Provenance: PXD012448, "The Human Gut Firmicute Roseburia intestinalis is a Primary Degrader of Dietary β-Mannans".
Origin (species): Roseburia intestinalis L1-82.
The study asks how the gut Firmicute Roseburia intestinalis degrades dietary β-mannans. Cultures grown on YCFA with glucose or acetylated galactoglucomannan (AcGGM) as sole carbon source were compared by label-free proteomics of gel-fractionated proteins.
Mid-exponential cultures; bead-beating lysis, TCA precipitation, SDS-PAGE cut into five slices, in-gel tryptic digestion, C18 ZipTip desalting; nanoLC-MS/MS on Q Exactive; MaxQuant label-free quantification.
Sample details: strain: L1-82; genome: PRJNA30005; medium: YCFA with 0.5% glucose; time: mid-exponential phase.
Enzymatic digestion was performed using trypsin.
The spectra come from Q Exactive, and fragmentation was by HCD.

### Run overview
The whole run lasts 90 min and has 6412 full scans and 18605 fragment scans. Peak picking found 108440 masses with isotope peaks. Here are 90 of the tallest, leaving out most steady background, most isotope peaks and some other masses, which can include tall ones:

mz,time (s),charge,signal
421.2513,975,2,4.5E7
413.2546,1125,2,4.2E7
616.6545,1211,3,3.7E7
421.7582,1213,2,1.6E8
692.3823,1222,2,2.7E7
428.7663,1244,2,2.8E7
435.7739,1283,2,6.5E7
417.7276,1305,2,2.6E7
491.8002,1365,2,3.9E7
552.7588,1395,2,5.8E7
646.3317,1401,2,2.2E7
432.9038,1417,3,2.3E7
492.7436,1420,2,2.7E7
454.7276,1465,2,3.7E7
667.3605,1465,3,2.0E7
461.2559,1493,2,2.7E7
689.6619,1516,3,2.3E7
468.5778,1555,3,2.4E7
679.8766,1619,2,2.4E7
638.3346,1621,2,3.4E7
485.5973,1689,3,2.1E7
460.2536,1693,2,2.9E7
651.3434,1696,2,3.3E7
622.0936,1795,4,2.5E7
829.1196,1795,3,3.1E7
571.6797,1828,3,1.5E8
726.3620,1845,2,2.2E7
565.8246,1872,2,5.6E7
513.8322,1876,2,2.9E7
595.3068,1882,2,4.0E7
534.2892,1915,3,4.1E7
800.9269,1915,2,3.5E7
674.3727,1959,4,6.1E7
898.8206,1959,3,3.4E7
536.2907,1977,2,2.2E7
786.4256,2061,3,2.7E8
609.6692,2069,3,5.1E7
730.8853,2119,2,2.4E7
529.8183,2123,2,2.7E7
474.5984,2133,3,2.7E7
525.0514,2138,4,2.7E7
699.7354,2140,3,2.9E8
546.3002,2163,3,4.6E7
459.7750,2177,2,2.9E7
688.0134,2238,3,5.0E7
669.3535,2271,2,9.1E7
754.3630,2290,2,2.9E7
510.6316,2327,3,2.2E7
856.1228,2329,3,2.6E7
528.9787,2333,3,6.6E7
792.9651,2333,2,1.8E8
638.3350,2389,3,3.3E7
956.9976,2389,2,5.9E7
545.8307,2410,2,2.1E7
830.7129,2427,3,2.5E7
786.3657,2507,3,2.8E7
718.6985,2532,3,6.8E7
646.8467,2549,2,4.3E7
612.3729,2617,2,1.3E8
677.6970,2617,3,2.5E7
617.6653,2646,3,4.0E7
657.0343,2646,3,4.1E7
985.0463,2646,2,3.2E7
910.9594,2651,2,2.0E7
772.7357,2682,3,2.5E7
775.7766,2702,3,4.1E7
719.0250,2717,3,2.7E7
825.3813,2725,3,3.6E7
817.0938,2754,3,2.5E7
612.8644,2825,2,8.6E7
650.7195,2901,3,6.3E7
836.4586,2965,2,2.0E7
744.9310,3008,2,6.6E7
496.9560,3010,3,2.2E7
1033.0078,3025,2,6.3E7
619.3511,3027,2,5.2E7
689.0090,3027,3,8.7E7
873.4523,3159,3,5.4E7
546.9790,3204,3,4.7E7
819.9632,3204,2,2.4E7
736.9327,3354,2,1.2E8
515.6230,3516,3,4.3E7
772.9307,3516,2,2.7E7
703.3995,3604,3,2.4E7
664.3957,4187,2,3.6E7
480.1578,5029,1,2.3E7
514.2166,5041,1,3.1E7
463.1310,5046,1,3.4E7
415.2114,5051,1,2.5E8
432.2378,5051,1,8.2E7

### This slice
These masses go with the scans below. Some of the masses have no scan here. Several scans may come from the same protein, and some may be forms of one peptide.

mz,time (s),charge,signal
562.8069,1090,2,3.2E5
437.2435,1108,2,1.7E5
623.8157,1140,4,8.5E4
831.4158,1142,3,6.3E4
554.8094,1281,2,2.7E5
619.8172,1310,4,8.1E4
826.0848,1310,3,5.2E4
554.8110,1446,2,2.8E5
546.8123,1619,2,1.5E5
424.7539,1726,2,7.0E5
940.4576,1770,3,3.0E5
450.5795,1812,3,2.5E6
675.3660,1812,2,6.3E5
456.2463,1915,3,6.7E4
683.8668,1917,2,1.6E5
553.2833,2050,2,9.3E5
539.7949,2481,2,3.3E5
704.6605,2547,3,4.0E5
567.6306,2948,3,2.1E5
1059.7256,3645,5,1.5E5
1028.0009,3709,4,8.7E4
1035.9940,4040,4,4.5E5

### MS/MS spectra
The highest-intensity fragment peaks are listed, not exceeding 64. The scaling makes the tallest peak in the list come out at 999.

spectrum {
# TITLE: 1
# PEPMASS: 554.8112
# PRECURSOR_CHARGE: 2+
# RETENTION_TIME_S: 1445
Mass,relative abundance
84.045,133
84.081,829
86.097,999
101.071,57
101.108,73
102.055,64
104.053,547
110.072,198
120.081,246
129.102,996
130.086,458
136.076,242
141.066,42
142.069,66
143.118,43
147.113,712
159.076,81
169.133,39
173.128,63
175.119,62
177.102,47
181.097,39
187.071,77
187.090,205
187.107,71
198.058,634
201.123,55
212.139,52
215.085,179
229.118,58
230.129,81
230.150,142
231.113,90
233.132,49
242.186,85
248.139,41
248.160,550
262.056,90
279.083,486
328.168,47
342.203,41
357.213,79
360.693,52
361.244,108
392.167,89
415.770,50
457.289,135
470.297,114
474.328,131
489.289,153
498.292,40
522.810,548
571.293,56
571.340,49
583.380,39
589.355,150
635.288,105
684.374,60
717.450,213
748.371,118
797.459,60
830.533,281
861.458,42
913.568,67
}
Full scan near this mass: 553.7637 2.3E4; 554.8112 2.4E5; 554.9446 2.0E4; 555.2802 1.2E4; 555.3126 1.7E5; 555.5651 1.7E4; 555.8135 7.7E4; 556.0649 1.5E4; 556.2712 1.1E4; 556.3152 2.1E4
Rank 1: MM[Oxidation]IKDILTK
Confidence in the match: probable
Fragment annotation:
147.113 y1 +K
248.160 y2 +T
361.244 y3 +L
474.328 y4 +I
589.355 y5 +D
717.450 y6 +K
830.533 y7 +I
415.770 y7 2+
489.289 y8 2+ +M[Oxidation]
279.083 b2 +MM[Oxidation]
392.167 b3 +I
635.288 b5 +KD
748.371 b6 +I
861.458 b7 +L
129.102 y1-H2O
130.086 y1-NH3
230.150 y2-H2O
571.340 y5-H2O
913.568 y8-CH4SO
457.289 y8-CH4SO 2+
215.085 b2-CH4SO
328.168 b3-CH4SO
571.293 b5-CH4SO
684.374 b6-CH4SO
797.459 b7-CH4SO
522.810 p-CH4SO 2+
201.123 int(DI-CO)
229.118 int(DI)
242.186 int(IK)
342.203 int(DIL)
357.213 int(IKD)
470.297 int(IKDI)
84.081 immonium K-NH3
86.097 immonium L/I
101.108 immonium K
104.053 immonium M

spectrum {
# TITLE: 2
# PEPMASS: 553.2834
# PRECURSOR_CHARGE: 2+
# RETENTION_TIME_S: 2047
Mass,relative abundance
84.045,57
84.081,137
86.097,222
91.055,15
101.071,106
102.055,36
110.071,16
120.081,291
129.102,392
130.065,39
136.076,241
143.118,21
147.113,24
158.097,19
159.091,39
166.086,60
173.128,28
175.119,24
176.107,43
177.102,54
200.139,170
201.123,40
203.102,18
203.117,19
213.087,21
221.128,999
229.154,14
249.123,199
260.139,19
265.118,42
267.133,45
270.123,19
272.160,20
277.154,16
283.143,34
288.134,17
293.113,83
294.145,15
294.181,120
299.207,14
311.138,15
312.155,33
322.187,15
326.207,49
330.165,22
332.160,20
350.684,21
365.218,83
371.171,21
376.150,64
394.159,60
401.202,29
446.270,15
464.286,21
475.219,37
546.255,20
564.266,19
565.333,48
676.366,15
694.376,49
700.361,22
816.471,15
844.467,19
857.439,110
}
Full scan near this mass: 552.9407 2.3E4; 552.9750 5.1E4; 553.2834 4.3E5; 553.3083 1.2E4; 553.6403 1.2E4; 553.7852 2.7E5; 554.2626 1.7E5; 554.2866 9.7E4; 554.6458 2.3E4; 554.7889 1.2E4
Rank 1: none found

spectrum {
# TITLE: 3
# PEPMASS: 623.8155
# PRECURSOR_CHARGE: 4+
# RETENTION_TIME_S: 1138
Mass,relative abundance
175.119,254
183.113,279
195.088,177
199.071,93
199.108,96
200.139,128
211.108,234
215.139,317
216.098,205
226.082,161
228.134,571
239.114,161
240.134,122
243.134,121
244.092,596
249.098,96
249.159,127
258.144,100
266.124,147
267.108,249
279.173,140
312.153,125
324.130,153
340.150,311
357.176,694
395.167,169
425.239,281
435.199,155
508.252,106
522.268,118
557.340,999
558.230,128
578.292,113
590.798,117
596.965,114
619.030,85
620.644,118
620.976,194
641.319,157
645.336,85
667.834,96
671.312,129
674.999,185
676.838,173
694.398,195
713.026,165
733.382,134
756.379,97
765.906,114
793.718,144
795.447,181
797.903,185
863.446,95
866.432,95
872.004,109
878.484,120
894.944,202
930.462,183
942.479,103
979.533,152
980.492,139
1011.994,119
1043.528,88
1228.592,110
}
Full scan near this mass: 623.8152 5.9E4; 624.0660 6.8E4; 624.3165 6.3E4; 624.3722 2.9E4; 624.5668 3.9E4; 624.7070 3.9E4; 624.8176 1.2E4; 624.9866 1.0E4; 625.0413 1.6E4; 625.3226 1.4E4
Rank 1: INELYAGHEIATHTM[Oxidation]THPTIAR
Confidence in the match: secure
Fragment annotation:
175.119 y1 +R
557.340 y5
279.173 y5 2+
694.398 y6 +H
795.447 y7 +T
942.479 y8 +M[Oxidation]
1043.528 y9 +T
522.268 y9 2+
590.798 y10 2+ +H
641.319 y11 2+ +T
676.838 y12 2+ +A
733.382 y13 2+ +I
797.903 y14 2+ +E
866.432 y15 2+ +H
894.944 y16 2+ +G
596.965 y16 3+
930.462 y17 2+ +A
620.644 y17 3+
1011.994 y18 2+ +Y
674.999 y18 3+
793.718 y21 3+ +NEL
228.134 b2 +IN
357.176 b3 +E
878.484 y8-CH4SO
979.533 y9-CH4SO
667.834 y12-H2O 2+
765.906 y14-CH4SO 2+
211.108 b2-NH3
340.150 b3-NH3
200.139 a2
195.088 int(GH)
199.108 int(PT)
215.139 int(TI)
216.098 int(NE-CO)
226.082 int(NE-H2O)
239.114 int(TH)
243.134 int(EL)
244.092 int(NE)
249.098 int(HE-H2O)
266.124 int(AGH)
267.108 int(HE)
324.130 int(GHE)
395.167 int(AGHE)
620.976 y17 3+ isotope

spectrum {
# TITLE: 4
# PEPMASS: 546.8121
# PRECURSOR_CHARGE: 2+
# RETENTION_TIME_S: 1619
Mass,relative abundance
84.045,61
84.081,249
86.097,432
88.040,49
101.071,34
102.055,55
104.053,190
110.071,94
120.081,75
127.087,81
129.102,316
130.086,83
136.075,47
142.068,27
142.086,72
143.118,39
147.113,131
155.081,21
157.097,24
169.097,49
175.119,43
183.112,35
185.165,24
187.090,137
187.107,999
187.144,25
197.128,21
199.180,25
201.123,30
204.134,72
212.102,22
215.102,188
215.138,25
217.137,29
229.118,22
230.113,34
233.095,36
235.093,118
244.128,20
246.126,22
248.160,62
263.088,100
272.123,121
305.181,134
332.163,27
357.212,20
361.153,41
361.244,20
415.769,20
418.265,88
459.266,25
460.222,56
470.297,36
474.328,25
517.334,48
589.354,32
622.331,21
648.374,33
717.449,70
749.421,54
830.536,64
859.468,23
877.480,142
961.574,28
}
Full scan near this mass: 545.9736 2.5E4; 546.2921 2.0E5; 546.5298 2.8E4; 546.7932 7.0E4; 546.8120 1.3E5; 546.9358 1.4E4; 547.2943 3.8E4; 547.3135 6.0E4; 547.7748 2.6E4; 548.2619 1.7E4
Compared with scan 1, this peptide measures about 16.00 Da lighter. Recurring here: scan 1's y1, y2, y3, y4, y5, y6, y7 and y7 2+. Moved by the same mass: that scan's b2 to 263.088.
Rank 1: MMIKDILTK
Confidence in the match: secure
Fragment annotation:
147.113 y1 +K
248.160 y2 +T
361.244 y3 +L
474.328 y4 +I
589.354 y5 +D
717.449 y6 +K
830.536 y7 +I
415.769 y7 2+
961.574 y8 +M
263.088 b2 +MM
129.102 y1-H2O
130.086 y1-NH3
235.093 a2
357.212 int(IKD)
470.297 int(IKDI)
84.081 immonium K-NH3
86.097 immonium L/I
88.040 immonium D
104.053 immonium M
Probable co-eluting peptide: DVGATMVITGK/2 at m/z 546.29, with y2 204.134, b2 215.102, b3 272.123, y3 305.181, y4 418.265, y5 517.334, y6 648.374, y7 749.421, y9 877.480

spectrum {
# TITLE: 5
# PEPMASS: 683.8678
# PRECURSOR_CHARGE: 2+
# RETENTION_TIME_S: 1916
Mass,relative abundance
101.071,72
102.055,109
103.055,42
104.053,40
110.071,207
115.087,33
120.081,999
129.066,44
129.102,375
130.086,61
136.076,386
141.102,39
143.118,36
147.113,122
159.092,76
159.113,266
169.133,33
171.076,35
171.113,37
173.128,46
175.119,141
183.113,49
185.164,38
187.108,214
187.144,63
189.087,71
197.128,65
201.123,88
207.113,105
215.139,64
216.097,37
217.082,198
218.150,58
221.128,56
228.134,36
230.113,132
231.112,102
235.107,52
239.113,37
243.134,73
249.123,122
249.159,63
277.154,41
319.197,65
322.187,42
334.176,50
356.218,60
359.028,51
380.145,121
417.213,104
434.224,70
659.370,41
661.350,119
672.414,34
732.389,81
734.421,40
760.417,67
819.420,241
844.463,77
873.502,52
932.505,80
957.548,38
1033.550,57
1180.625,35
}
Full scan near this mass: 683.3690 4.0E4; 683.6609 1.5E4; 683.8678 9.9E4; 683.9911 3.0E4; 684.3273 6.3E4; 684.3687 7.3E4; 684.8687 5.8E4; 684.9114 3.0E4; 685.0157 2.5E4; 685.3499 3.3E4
Rank 1: SVFTISAGAVDTAK
Confidence in the match: secure
Fragment annotation:
147.113 y1 +K
218.150 y2 +A
319.197 y3 +T
434.224 y4 +D
661.350 y7 +GAV
732.389 y8 +A
819.420 y9 +S
932.505 y10 +I
1033.550 y11 +T
1180.625 y12 +F
187.108 b2 +SV
334.176 b3 +F
129.102 y1-H2O
130.086 y1-NH3
201.123 y2-NH3
417.213 b4-H2O
159.113 a2
101.071 int(AG-CO)
129.066 int(AG)
143.118 int(AV-CO)
171.113 int(AV)
187.144 int(TI-CO)
197.128 int(TI-H2O)
215.139 int(TI)
216.097 int(SAG)
221.128 int(FT-CO)
228.134 int(GAV)
231.112 int(FT-H2O)
249.123 int(FT)
120.081 immonium F
Probable co-eluting peptide: SEYLLTGEAAIAK/2 at m/z 683.37, with b2 217.082, b3 380.145, y7 659.370, y8 760.417, y9 873.502

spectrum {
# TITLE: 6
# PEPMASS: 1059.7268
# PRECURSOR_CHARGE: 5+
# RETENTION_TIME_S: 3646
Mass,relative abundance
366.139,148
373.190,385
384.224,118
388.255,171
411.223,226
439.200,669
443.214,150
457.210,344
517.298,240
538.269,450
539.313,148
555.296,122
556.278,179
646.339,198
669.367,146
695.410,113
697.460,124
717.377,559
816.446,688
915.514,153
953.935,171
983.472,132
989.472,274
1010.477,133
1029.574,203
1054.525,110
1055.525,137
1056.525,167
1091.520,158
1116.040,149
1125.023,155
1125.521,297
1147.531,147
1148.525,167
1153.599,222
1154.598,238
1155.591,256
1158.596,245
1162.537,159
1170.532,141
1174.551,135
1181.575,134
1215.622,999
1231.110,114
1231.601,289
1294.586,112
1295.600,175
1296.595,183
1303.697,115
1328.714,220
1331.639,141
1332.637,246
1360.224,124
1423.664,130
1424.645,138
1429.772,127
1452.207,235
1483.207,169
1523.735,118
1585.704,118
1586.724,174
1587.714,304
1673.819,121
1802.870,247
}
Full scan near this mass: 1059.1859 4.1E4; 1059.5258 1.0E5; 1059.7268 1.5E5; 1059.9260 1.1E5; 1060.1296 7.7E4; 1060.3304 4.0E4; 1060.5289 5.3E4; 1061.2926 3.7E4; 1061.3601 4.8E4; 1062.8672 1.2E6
Rank 1: no reliable match

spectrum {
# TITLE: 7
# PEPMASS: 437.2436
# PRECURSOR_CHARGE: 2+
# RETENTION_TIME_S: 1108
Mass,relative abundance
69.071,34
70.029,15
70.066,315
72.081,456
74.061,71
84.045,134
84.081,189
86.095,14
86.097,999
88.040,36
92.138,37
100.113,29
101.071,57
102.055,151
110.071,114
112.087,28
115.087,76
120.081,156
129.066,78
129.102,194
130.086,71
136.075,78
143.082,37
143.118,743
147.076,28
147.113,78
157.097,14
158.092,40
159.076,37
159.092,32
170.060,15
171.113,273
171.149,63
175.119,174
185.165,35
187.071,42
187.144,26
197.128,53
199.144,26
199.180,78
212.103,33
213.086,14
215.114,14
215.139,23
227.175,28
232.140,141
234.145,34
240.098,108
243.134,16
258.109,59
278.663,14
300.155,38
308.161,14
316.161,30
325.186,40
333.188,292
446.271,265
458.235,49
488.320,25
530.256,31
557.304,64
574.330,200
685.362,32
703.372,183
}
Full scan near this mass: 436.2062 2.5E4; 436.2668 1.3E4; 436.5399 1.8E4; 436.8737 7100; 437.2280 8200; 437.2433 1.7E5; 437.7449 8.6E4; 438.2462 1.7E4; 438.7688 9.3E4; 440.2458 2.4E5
Rank 1: GLEQITGR
Confidence in the match: secure
Fragment annotation:
175.119 y1 +R
232.140 y2 +G
333.188 y3 +T
446.271 y4 +I
574.330 y5 +Q
703.372 y6 +E
171.113 b2 +GL
300.155 b3 +E
158.092 y1-NH3
215.114 y2-NH3
316.161 y3-NH3
557.304 y5-NH3
278.663 y5-H2O 2+
685.362 y6-H2O
143.118 a2
159.076 int(TG)
187.144 int(IT-CO)
197.128 int(IT-H2O)
215.139 int(IT)
240.098 int(EQ-H2O)
243.134 int(LE)
258.109 int(EQ)
74.061 immonium T
84.045 immonium E-H2O
86.097 immonium L/I
101.071 immonium Q
102.055 immonium E
112.087 immonium R-NH3

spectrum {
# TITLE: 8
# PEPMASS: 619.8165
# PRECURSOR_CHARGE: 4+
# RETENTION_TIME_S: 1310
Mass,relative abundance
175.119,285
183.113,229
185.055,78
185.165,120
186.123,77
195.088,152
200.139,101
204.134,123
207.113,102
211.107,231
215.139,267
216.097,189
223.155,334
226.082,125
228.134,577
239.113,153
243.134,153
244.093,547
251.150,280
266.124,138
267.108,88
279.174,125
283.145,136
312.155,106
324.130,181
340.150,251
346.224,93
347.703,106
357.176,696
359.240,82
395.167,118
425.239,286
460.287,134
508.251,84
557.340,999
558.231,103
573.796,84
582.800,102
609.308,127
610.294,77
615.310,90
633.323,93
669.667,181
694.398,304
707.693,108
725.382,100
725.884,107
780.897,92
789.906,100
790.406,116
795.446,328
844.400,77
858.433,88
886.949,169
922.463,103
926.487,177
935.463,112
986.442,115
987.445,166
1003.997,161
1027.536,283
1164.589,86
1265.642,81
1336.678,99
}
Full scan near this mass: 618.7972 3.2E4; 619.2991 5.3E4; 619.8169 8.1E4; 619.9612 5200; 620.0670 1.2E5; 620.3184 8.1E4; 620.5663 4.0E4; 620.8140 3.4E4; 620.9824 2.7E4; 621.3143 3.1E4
Against scan 3, this peptide measures about 16.00 Da lighter. Shared peaks include scan 3's b2, b3, y1, y5, y5 2+, y6 and y7. Moved by the same mass, divided by the ion's charge: that scan's y8 to 926.487, y9 to 1027.536, y10 2+ to 582.800, y13 2+ to 725.382, y14 2+ to 789.906.
Rank 1: INELYAGHEIATHTMTHPTIAR
Confidence in the match: secure
Fragment annotation:
175.119 y1 +R
359.240 y3 +IA
460.287 y4 +T
557.340 y5 +P
279.174 y5 2+
694.398 y6 +H
347.703 y6 2+
795.446 y7 +T
926.487 y8 +M
1027.536 y9 +T
1164.589 y10 +H
582.800 y10 2+
1265.642 y11 +T
1336.678 y12 +A
725.382 y13 2+ +I
789.906 y14 2+ +E
858.433 y15 2+ +H
886.949 y16 2+ +G
922.463 y17 2+ +A
615.310 y17 3+
1003.997 y18 2+ +Y
669.667 y18 3+
228.134 b2 +IN
357.176 b3 +E
633.323 b5 +LY
573.796 y10-H2O 2+
780.897 y14-H2O 2+
211.107 b2-NH3
340.150 b3-NH3
200.139 a2
195.088 int(GH)
215.139 int(TI)
216.097 int(NE-CO)
226.082 int(NE-H2O)
239.113 int(TH)
243.134 int(EL)
244.093 int(NE)
266.124 int(AGH)
267.108 int(HE)
324.130 int(GHE)
395.167 int(AGHE)
725.884 y13 2+ isotope
790.406 y14 2+ isotope

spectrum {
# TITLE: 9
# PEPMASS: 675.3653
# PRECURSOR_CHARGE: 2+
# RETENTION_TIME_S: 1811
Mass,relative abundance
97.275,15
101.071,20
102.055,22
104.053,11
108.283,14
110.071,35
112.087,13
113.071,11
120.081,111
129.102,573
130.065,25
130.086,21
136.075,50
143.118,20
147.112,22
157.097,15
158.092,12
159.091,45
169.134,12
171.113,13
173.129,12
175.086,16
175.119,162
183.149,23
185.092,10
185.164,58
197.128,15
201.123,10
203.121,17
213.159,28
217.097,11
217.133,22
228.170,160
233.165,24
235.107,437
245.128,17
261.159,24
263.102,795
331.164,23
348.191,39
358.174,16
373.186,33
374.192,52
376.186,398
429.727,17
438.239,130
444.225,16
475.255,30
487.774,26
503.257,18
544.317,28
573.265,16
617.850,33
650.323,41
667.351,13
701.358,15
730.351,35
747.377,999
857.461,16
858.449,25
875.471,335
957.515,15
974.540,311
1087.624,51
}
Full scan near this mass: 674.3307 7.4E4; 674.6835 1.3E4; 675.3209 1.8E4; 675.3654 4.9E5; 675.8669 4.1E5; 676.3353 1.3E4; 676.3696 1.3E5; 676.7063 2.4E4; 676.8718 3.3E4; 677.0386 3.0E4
Rank 1: DFIVKPFQAER
Confidence in the match: secure
Fragment annotation:
175.119 y1 +R
503.257 y4 +QAE
650.323 y5 +F
747.377 y6 +P
374.192 y6 2+
875.471 y7 +K
438.239 y7 2+
974.540 y8 +V
487.774 y8 2+
1087.624 y9 +I
544.317 y9 2+
617.850 y10 2+ +F
263.102 b2 +DF
376.186 b3 +I
475.255 b4 +V
158.092 y1-NH3
730.351 y6-NH3
857.461 y7-H2O
858.449 y7-NH3
429.727 y7-NH3 2+
358.174 b3-H2O
957.515 b8-H2O
235.107 a2
348.191 a3
185.164 int(IV-CO)
213.159 int(IV)
217.133 int(PF-CO)
228.170 int(VK)
233.165 int(FI-CO)
245.128 int(PF)
261.159 int(FI)
373.186 int(PFQ)
444.225 int(PFQA)
573.265 int(PFQAE)
101.071 immonium Q
102.055 immonium E
112.087 immonium R-NH3
120.081 immonium F

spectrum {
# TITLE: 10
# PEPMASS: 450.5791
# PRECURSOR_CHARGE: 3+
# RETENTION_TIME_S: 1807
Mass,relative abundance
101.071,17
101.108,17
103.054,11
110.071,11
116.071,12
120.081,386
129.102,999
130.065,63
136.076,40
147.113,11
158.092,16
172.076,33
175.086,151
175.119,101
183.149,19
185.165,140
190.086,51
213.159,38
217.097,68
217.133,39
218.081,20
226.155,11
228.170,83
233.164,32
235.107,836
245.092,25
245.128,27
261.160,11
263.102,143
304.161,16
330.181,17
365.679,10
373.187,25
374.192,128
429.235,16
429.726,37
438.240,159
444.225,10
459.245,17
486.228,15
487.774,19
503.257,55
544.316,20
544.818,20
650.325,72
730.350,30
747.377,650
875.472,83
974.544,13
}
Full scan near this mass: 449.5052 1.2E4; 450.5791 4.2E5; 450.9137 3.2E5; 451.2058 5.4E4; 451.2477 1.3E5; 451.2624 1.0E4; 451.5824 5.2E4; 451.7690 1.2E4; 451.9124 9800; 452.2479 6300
Same neutral mass as scan 9, in a different charge state and at about the same time. The peaks in common include that scan's y5, y6, y6 2+, y7, y7 2+, y8, y8 2+ and y9 2+.
Rank 1: DFIVKPFQAER
Confidence in the match: secure
Fragment annotation:
175.119 y1 +R
304.161 y2 +E
503.257 y4 +QA
650.325 y5 +F
747.377 y6 +P
374.192 y6 2+
875.472 y7 +K
438.240 y7 2+
974.544 y8 +V
487.774 y8 2+
544.316 y9 2+ +I
263.102 b2 +DF
158.092 y1-NH3
486.228 y4-NH3
730.350 y6-NH3
365.679 y6-NH3 2+
429.235 y7-H2O 2+
429.726 y7-NH3 2+
245.092 b2-H2O
235.107 a2
185.165 int(IV-CO)
213.159 int(IV)
217.133 int(PF-CO)
226.155 int(KP)
228.170 int(VK)
233.164 int(FI-CO)
245.128 int(PF)
261.160 int(FI)
373.187 int(PFQ)
444.225 int(PFQA)
101.071 immonium Q
101.108 immonium K
120.081 immonium F
544.818 y9 2+ isotope

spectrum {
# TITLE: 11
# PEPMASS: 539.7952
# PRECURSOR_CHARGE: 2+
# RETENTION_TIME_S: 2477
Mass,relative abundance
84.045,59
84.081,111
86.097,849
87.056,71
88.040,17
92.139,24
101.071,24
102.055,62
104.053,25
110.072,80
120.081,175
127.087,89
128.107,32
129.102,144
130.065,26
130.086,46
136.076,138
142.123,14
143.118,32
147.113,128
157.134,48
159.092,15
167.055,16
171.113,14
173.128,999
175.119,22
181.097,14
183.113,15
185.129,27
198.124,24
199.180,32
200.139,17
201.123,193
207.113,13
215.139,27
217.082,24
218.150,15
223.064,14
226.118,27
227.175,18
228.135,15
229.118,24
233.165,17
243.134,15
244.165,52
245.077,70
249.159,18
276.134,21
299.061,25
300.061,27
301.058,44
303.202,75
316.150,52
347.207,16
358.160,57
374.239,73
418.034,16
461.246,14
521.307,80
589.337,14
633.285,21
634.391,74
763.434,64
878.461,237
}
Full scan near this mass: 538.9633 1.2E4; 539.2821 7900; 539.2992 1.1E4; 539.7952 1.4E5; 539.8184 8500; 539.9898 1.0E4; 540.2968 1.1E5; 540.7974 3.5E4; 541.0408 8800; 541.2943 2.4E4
Rank 1: SLDELFAGVK
Confidence in the match: secure
Fragment annotation:
147.113 y1 +K
303.202 y3 +GV
374.239 y4 +A
521.307 y5 +F
634.391 y6 +L
763.434 y7 +E
878.461 y8 +D
201.123 b2 +SL
316.150 b3 +D
129.102 y1-H2O
130.086 y1-NH3
183.113 b2-H2O
173.128 a2
215.139 int(EL-CO)
217.082 int(DE-CO)
228.135 int(AGV)
229.118 int(LD)
243.134 int(EL)
245.077 int(DE)
276.134 int(FAG)
358.160 int(LDE)
84.045 immonium E-H2O
84.081 immonium K-NH3
86.097 immonium L/I
88.040 immonium D
102.055 immonium E
120.081 immonium F

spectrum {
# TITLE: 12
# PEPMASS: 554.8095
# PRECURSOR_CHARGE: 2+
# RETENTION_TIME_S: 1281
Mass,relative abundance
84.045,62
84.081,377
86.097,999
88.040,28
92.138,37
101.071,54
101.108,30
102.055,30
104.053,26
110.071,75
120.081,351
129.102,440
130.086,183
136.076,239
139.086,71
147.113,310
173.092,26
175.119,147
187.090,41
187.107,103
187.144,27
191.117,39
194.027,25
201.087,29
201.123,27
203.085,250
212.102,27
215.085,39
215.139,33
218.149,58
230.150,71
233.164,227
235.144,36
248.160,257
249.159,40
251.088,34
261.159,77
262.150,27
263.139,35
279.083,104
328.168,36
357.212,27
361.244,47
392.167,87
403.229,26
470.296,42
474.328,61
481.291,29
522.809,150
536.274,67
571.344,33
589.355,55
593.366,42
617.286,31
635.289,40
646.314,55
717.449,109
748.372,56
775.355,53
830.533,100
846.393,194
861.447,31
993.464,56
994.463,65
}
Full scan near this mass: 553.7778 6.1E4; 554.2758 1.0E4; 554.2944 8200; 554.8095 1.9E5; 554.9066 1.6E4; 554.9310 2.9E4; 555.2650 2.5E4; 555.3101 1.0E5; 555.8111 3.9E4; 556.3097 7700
The same precursor as scan 1, but 3 min earlier. A modification may sit on another residue here, which would move the fragments between the two sites. Recurring here: that scan's b6, y1, y2, y3, y4, y5, y6 and y7.
Rank 1: M[Oxidation]MIKDILTK
Confidence in the match: probable
Fragment annotation:
147.113 y1 +K
248.160 y2 +T
361.244 y3 +L
474.328 y4 +I
589.355 y5 +D
717.449 y6 +K
830.533 y7 +I
481.291 y8 2+ +M
279.083 b2 +M[Oxidation]M
392.167 b3 +I
635.289 b5 +KD
748.372 b6 +I
129.102 y1-H2O
130.086 y1-NH3
230.150 y2-H2O
571.344 y5-H2O
215.085 b2-CH4SO
328.168 b3-CH4SO
251.088 a2
522.809 p-CH4SO 2+
187.144 int(LT-CO)
215.139 int(LT)
357.212 int(IKD)
470.296 int(IKDI)
84.081 immonium K-NH3
86.097 immonium L/I
88.040 immonium D
101.108 immonium K
104.053 immonium M
Probable co-eluting peptide: IFAENEIDR/2 at m/z 553.78, with y1 175.119, b2 261.159, y3 403.229, y5 646.314, y6 775.355, y7 846.393, y8 993.464

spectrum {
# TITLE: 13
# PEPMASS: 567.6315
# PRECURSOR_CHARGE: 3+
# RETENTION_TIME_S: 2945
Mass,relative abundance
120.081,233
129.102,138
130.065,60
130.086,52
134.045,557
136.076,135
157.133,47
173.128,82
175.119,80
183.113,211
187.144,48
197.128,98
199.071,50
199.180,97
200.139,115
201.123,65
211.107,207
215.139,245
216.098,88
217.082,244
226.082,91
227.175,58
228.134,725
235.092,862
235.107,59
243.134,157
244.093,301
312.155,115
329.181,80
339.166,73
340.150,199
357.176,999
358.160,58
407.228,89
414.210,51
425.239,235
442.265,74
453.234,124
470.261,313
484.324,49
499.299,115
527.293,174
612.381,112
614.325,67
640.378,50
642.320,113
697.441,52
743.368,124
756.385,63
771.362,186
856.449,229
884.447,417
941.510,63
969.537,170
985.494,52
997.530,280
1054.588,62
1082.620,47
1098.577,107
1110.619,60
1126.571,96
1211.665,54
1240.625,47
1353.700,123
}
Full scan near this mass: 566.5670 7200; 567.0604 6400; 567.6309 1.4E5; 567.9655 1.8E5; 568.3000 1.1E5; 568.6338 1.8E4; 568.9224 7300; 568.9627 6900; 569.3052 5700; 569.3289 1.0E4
Rank 1: LNEIIEDIREQITD
Confidence in the match: probable
Fragment annotation:
134.045 y1 +D
235.092 y2 +T
228.134 b2 +LN
357.176 b3 +E
470.261 b4 +I
1353.700 b11
217.082 y2-H2O
743.368 y6-H2O
856.449 y7-H2O
211.107 b2-NH3
339.166 b3-H2O
340.150 b3-NH3
453.234 b4-NH3
200.139 a2
329.181 a3
442.265 a4
187.144 int(IT-CO)
197.128 int(IT-H2O)
199.180 int(II-CO)
215.139 int(IT)
216.098 int(NE-CO)
226.082 int(NE-H2O)
227.175 int(II)
243.134 int(EI)
244.093 int(NE)
358.160 int(IED)
414.210 int(REQ)
527.293 int(IREQ)

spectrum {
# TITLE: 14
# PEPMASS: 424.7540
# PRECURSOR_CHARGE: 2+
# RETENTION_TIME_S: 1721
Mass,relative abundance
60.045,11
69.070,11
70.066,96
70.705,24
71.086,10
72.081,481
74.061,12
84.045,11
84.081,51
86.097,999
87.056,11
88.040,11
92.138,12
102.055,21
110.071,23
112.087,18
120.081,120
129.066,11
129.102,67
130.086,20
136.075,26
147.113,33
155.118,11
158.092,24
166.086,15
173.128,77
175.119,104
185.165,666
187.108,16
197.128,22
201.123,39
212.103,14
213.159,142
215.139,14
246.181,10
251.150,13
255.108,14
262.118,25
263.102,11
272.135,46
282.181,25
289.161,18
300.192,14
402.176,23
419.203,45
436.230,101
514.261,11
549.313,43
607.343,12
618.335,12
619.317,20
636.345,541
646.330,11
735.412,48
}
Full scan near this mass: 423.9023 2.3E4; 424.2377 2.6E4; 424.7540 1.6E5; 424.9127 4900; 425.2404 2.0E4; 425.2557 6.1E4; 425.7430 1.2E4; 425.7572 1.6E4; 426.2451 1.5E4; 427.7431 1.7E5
Rank 1: LVSIFNR
Confidence in the match: secure
Fragment annotation:
175.119 y1 +R
289.161 y2 +N
436.230 y3 +F
549.313 y4 +I
636.345 y5 +S
735.412 y6 +V
213.159 b2 +LV
300.192 b3 +S
158.092 y1-NH3
272.135 y2-NH3
419.203 y3-NH3
618.335 y5-H2O
619.317 y5-NH3
282.181 b3-H2O
185.165 a2
173.128 int(SI-CO)
187.108 int(VS)
201.123 int(SI)
262.118 int(FN)
60.045 immonium S
72.081 immonium V
86.097 immonium L/I
87.056 immonium N
112.087 immonium R-NH3
120.081 immonium F

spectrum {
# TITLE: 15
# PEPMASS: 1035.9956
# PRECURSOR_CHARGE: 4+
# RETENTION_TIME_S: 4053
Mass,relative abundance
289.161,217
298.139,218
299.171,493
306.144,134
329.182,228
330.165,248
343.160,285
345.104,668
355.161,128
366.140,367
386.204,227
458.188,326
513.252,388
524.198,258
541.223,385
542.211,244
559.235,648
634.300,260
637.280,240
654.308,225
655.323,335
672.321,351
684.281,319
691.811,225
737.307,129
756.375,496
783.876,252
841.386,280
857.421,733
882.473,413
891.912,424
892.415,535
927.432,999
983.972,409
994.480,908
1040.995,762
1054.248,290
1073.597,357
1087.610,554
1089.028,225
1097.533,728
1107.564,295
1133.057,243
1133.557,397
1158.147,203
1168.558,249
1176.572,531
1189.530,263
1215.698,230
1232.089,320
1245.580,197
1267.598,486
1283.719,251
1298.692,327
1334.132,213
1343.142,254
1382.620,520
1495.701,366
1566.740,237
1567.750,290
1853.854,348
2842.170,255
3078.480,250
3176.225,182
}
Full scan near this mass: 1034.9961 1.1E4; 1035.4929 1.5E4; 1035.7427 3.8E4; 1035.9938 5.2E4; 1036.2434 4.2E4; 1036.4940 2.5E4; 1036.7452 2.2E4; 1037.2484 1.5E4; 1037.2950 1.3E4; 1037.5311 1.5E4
Rank 1: unidentified

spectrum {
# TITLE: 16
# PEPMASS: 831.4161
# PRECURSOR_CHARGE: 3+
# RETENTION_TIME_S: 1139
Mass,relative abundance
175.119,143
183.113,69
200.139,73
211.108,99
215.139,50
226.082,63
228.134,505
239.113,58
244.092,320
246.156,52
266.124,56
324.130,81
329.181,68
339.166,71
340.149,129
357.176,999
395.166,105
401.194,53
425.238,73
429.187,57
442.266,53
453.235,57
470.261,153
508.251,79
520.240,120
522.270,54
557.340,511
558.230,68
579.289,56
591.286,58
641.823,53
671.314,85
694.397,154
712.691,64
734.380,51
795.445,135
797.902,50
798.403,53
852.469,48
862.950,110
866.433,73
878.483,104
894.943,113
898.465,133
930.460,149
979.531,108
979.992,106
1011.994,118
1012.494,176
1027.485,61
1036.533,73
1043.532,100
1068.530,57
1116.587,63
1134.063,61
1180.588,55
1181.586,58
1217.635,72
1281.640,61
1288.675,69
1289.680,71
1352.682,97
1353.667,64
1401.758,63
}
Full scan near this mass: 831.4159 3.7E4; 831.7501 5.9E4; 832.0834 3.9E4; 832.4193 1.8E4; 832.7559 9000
The same neutral mass as scan 3, in a different charge state and at about the same time. The peaks in common include scan 3's y7, y9, y9 2+, y14 2+, y15 2+, y16 2+, y17 2+ and y18 2+.
Rank 1: INELYAGHEIATHTM[Oxidation]THPTIAR
Confidence in the match: secure
Fragment annotation:
175.119 y1 +R
246.156 y2 +A
557.340 y5 +PTI
694.397 y6 +H
795.445 y7 +T
1043.532 y9 +TM[Oxidation]
522.270 y9 2+
1180.588 y10 +H
1281.640 y11 +T
1352.682 y12 +A
797.902 y14 2+ +EI
866.433 y15 2+ +H
894.943 y16 2+ +G
930.460 y17 2+ +A
1011.994 y18 2+ +Y
1068.530 y19 2+ +L
712.691 y19 3+
228.134 b2 +IN
357.176 b3 +E
470.261 b4 +L
1027.485 b9
878.483 y8-CH4SO
979.531 y9-CH4SO
1116.587 y10-CH4SO
1217.635 y11-CH4SO
1288.675 y12-CH4SO
1401.758 y13-CH4SO
862.950 y16-CH4SO 2+
898.465 y17-CH4SO 2+
979.992 y18-CH4SO 2+
1036.533 y19-CH4SO 2+
211.108 b2-NH3
339.166 b3-H2O
340.149 b3-NH3
453.235 b4-NH3
200.139 a2
329.181 a3
442.266 a4
215.139 int(TI)
226.082 int(NE-H2O)
239.113 int(TH)
244.092 int(NE)
266.124 int(AGH)
324.130 int(GHE)
395.166 int(AGHE)
429.187 int(YAGH)
520.240 int(NELY)
798.403 y14 2+ isotope
1012.494 y18 2+ isotope
1181.586 y10 isotope
1289.680 y12-CH4SO isotope

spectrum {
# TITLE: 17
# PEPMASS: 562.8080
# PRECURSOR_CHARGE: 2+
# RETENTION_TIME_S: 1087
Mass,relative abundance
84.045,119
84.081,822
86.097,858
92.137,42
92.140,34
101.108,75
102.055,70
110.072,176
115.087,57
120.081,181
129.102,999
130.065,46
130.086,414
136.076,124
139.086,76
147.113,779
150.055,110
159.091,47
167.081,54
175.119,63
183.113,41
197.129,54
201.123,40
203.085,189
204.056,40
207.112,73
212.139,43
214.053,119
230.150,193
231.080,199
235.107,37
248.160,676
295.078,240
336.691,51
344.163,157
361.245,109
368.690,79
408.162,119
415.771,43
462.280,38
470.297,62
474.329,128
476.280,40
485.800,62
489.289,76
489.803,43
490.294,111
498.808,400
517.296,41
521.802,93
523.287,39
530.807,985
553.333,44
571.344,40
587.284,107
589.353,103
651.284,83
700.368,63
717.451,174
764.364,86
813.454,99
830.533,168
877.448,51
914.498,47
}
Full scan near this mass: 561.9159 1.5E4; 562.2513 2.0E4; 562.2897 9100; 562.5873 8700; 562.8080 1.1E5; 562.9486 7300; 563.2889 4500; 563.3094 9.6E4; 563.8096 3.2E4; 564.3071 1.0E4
Relative to scan 1, this peptide measures about 15.99 Da heavier. Recurring here: scan 1's y2, y3, y4, y5, y6, y7, y7 2+ and y8 2+. Moved by the same mass: scan 1's b2 to 295.078, b3 to 408.162, b5 to 651.284, b6 to 764.364, b7 to 877.448.
Rank 1: M[Oxidation]M[Oxidation]IKDILTK
Confidence in the match: secure
Fragment annotation:
147.113 y1 +K
248.160 y2 +T
361.245 y3 +L
474.329 y4 +I
589.353 y5 +D
717.451 y6 +K
830.533 y7 +I
415.771 y7 2+
489.289 y8 2+ +M[Oxidation]
295.078 b2 +M[Oxidation]M[Oxidation]
408.162 b3 +I
651.284 b5 +KD
764.364 b6 +I
877.448 b7 +L
129.102 y1-H2O
130.086 y1-NH3
230.150 y2-H2O
571.344 y5-H2O
231.080 b2-CH4SO
344.163 b3-CH4SO
587.284 b5-CH4SO
700.368 b6-CH4SO
813.454 b7-CH4SO
914.498 b8-CH4SO
530.807 p-CH4SO 2+
470.297 int(IKDI)
84.081 immonium K-NH3
86.097 immonium L/I
101.108 immonium K

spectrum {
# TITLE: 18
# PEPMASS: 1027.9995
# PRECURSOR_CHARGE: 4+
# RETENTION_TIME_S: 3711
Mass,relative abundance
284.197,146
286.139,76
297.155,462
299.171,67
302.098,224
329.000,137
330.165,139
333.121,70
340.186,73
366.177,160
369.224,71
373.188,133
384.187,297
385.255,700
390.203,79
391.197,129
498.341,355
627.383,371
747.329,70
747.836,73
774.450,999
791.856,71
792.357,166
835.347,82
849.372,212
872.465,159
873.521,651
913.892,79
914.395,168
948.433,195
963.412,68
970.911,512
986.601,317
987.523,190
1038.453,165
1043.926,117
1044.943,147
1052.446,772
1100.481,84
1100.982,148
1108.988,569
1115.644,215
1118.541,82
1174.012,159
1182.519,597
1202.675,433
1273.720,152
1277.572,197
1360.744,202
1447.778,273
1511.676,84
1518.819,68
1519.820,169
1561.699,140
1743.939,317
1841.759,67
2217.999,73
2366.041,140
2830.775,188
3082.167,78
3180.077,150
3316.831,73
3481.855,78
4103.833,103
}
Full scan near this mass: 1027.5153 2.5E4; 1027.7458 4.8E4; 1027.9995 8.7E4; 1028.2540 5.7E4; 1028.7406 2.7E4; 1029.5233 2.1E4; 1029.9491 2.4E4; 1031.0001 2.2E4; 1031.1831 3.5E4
Rank 1: TAC[Carbamidomethyl]IDHHISNQSFADENYIFPQASSASELVFELIPR selected as M+2
Confidence in the match: secure
Fragment annotation:
385.255 y3 +IPR
498.341 y4 +L
627.383 y5 +E
774.450 y6 +F
873.521 y7 +V
986.601 y8 +L
1115.644 y9 +E
1202.675 y10 +S
1273.720 y11 +A
1360.744 y12 +S
1447.778 y13 +S
1518.819 y14 +A
1743.939 y16 +PQ
872.465 y16 2+
333.121 b3 +TAC[Carbamidomethyl]
835.347 b7
948.433 b8 +I
1277.572 b11 +SNQ
1511.676 b13 +SF
791.856 b14 2+ +A
849.372 b15 2+ +D
913.892 b16 2+ +E
970.911 b17 2+ +N
1052.446 b18 2+ +Y
1108.988 b19 2+ +I
1182.519 b20 2+ +F
747.329 b13-H2O 2+
1043.926 b18-NH3 2+
1100.481 b19-NH3 2+
1174.012 b20-NH3 2+
297.155 int(PQA)
330.165 int(SEL)
366.177 int(IDH)
373.188 int(FPQ)
384.187 int(PQAS)
390.203 int(FEL)
391.197 int(NYI)
747.836 b13-H2O 2+ isotope
792.357 b14 2+ isotope
914.395 b16 2+ isotope
1100.982 b19-NH3 2+ isotope
1519.820 y14 isotope

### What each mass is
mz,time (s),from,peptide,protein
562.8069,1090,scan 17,M[Oxidation]M[Oxidation]IKDILTK,Stage 0 sporulation protein A homolog (C7GBU6)
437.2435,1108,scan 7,GLEQITGR,Polysaccharide deacetylase (C7G735)
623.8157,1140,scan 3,INELYAGHEIATHTM[Oxidation]THPTIAR,Polysaccharide deacetylase (C7G735)
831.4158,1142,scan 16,INELYAGHEIATHTM[Oxidation]THPTIAR,Polysaccharide deacetylase (C7G735)
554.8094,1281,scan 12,M[Oxidation]MIKDILTK,Stage 0 sporulation protein A homolog (C7GBU6)
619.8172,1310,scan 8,INELYAGHEIATHTMTHPTIAR,Polysaccharide deacetylase (C7G735)
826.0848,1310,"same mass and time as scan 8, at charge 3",INELYAGHEIATHTMTHPTIAR,Polysaccharide deacetylase (C7G735)
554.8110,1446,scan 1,MM[Oxidation]IKDILTK,Stage 0 sporulation protein A homolog (C7GBU6)
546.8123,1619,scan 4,MMIKDILTK,Stage 0 sporulation protein A homolog (C7GBU6)
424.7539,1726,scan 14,LVSIFNR,Polysaccharide deacetylase (C7G735)
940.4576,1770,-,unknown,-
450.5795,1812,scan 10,DFIVKPFQAER,Stage 0 sporulation protein A homolog (C7GBU6)
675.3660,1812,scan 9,DFIVKPFQAER,Stage 0 sporulation protein A homolog (C7GBU6)
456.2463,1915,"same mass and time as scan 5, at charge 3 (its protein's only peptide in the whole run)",SVFTISAGAVDTAK,Diguanylate cyclase (GGDEF) domain protein (C7G730) (rests on one peptide)
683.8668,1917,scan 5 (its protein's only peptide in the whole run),SVFTISAGAVDTAK,Diguanylate cyclase (GGDEF) domain protein (C7G730) (rests on one peptide)
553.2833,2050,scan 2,unknown,-
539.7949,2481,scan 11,SLDELFAGVK,DHHA1 domain protein (C7GDK5)
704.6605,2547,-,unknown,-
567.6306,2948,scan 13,LNEIIEDIREQITD,DHHA1 domain protein (C7GDK5)
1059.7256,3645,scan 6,unknown,-
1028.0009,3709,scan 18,TAC[Carbamidomethyl]IDHHISNQSFADENYIFPQASSASELVFELIPR selected as M+2,DHHA1 domain protein (C7GDK5)
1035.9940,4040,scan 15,unknown,-

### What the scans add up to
- Scans 1, 4, 9, 10, 12 and 17: 2 peptides of Stage 0 sporulation protein A homolog (cheY_2, C7GBU6). These scans cover residues 15-23 and 99-109 of its 119 residues.
- Scans 3, 7, 8, 14 and 16: 3 peptides of Polysaccharide deacetylase (RIL182_03185, C7G735). These scans cover residues 29-35, 64-85 and 101-108 of its 270 residues.
- Scans 11, 13 and 18: 3 peptides of DHHA1 domain protein (ROSINTL182_08006, C7GDK5). These scans cover residues 7-16, 107-142 and 308-321 of its 321 residues.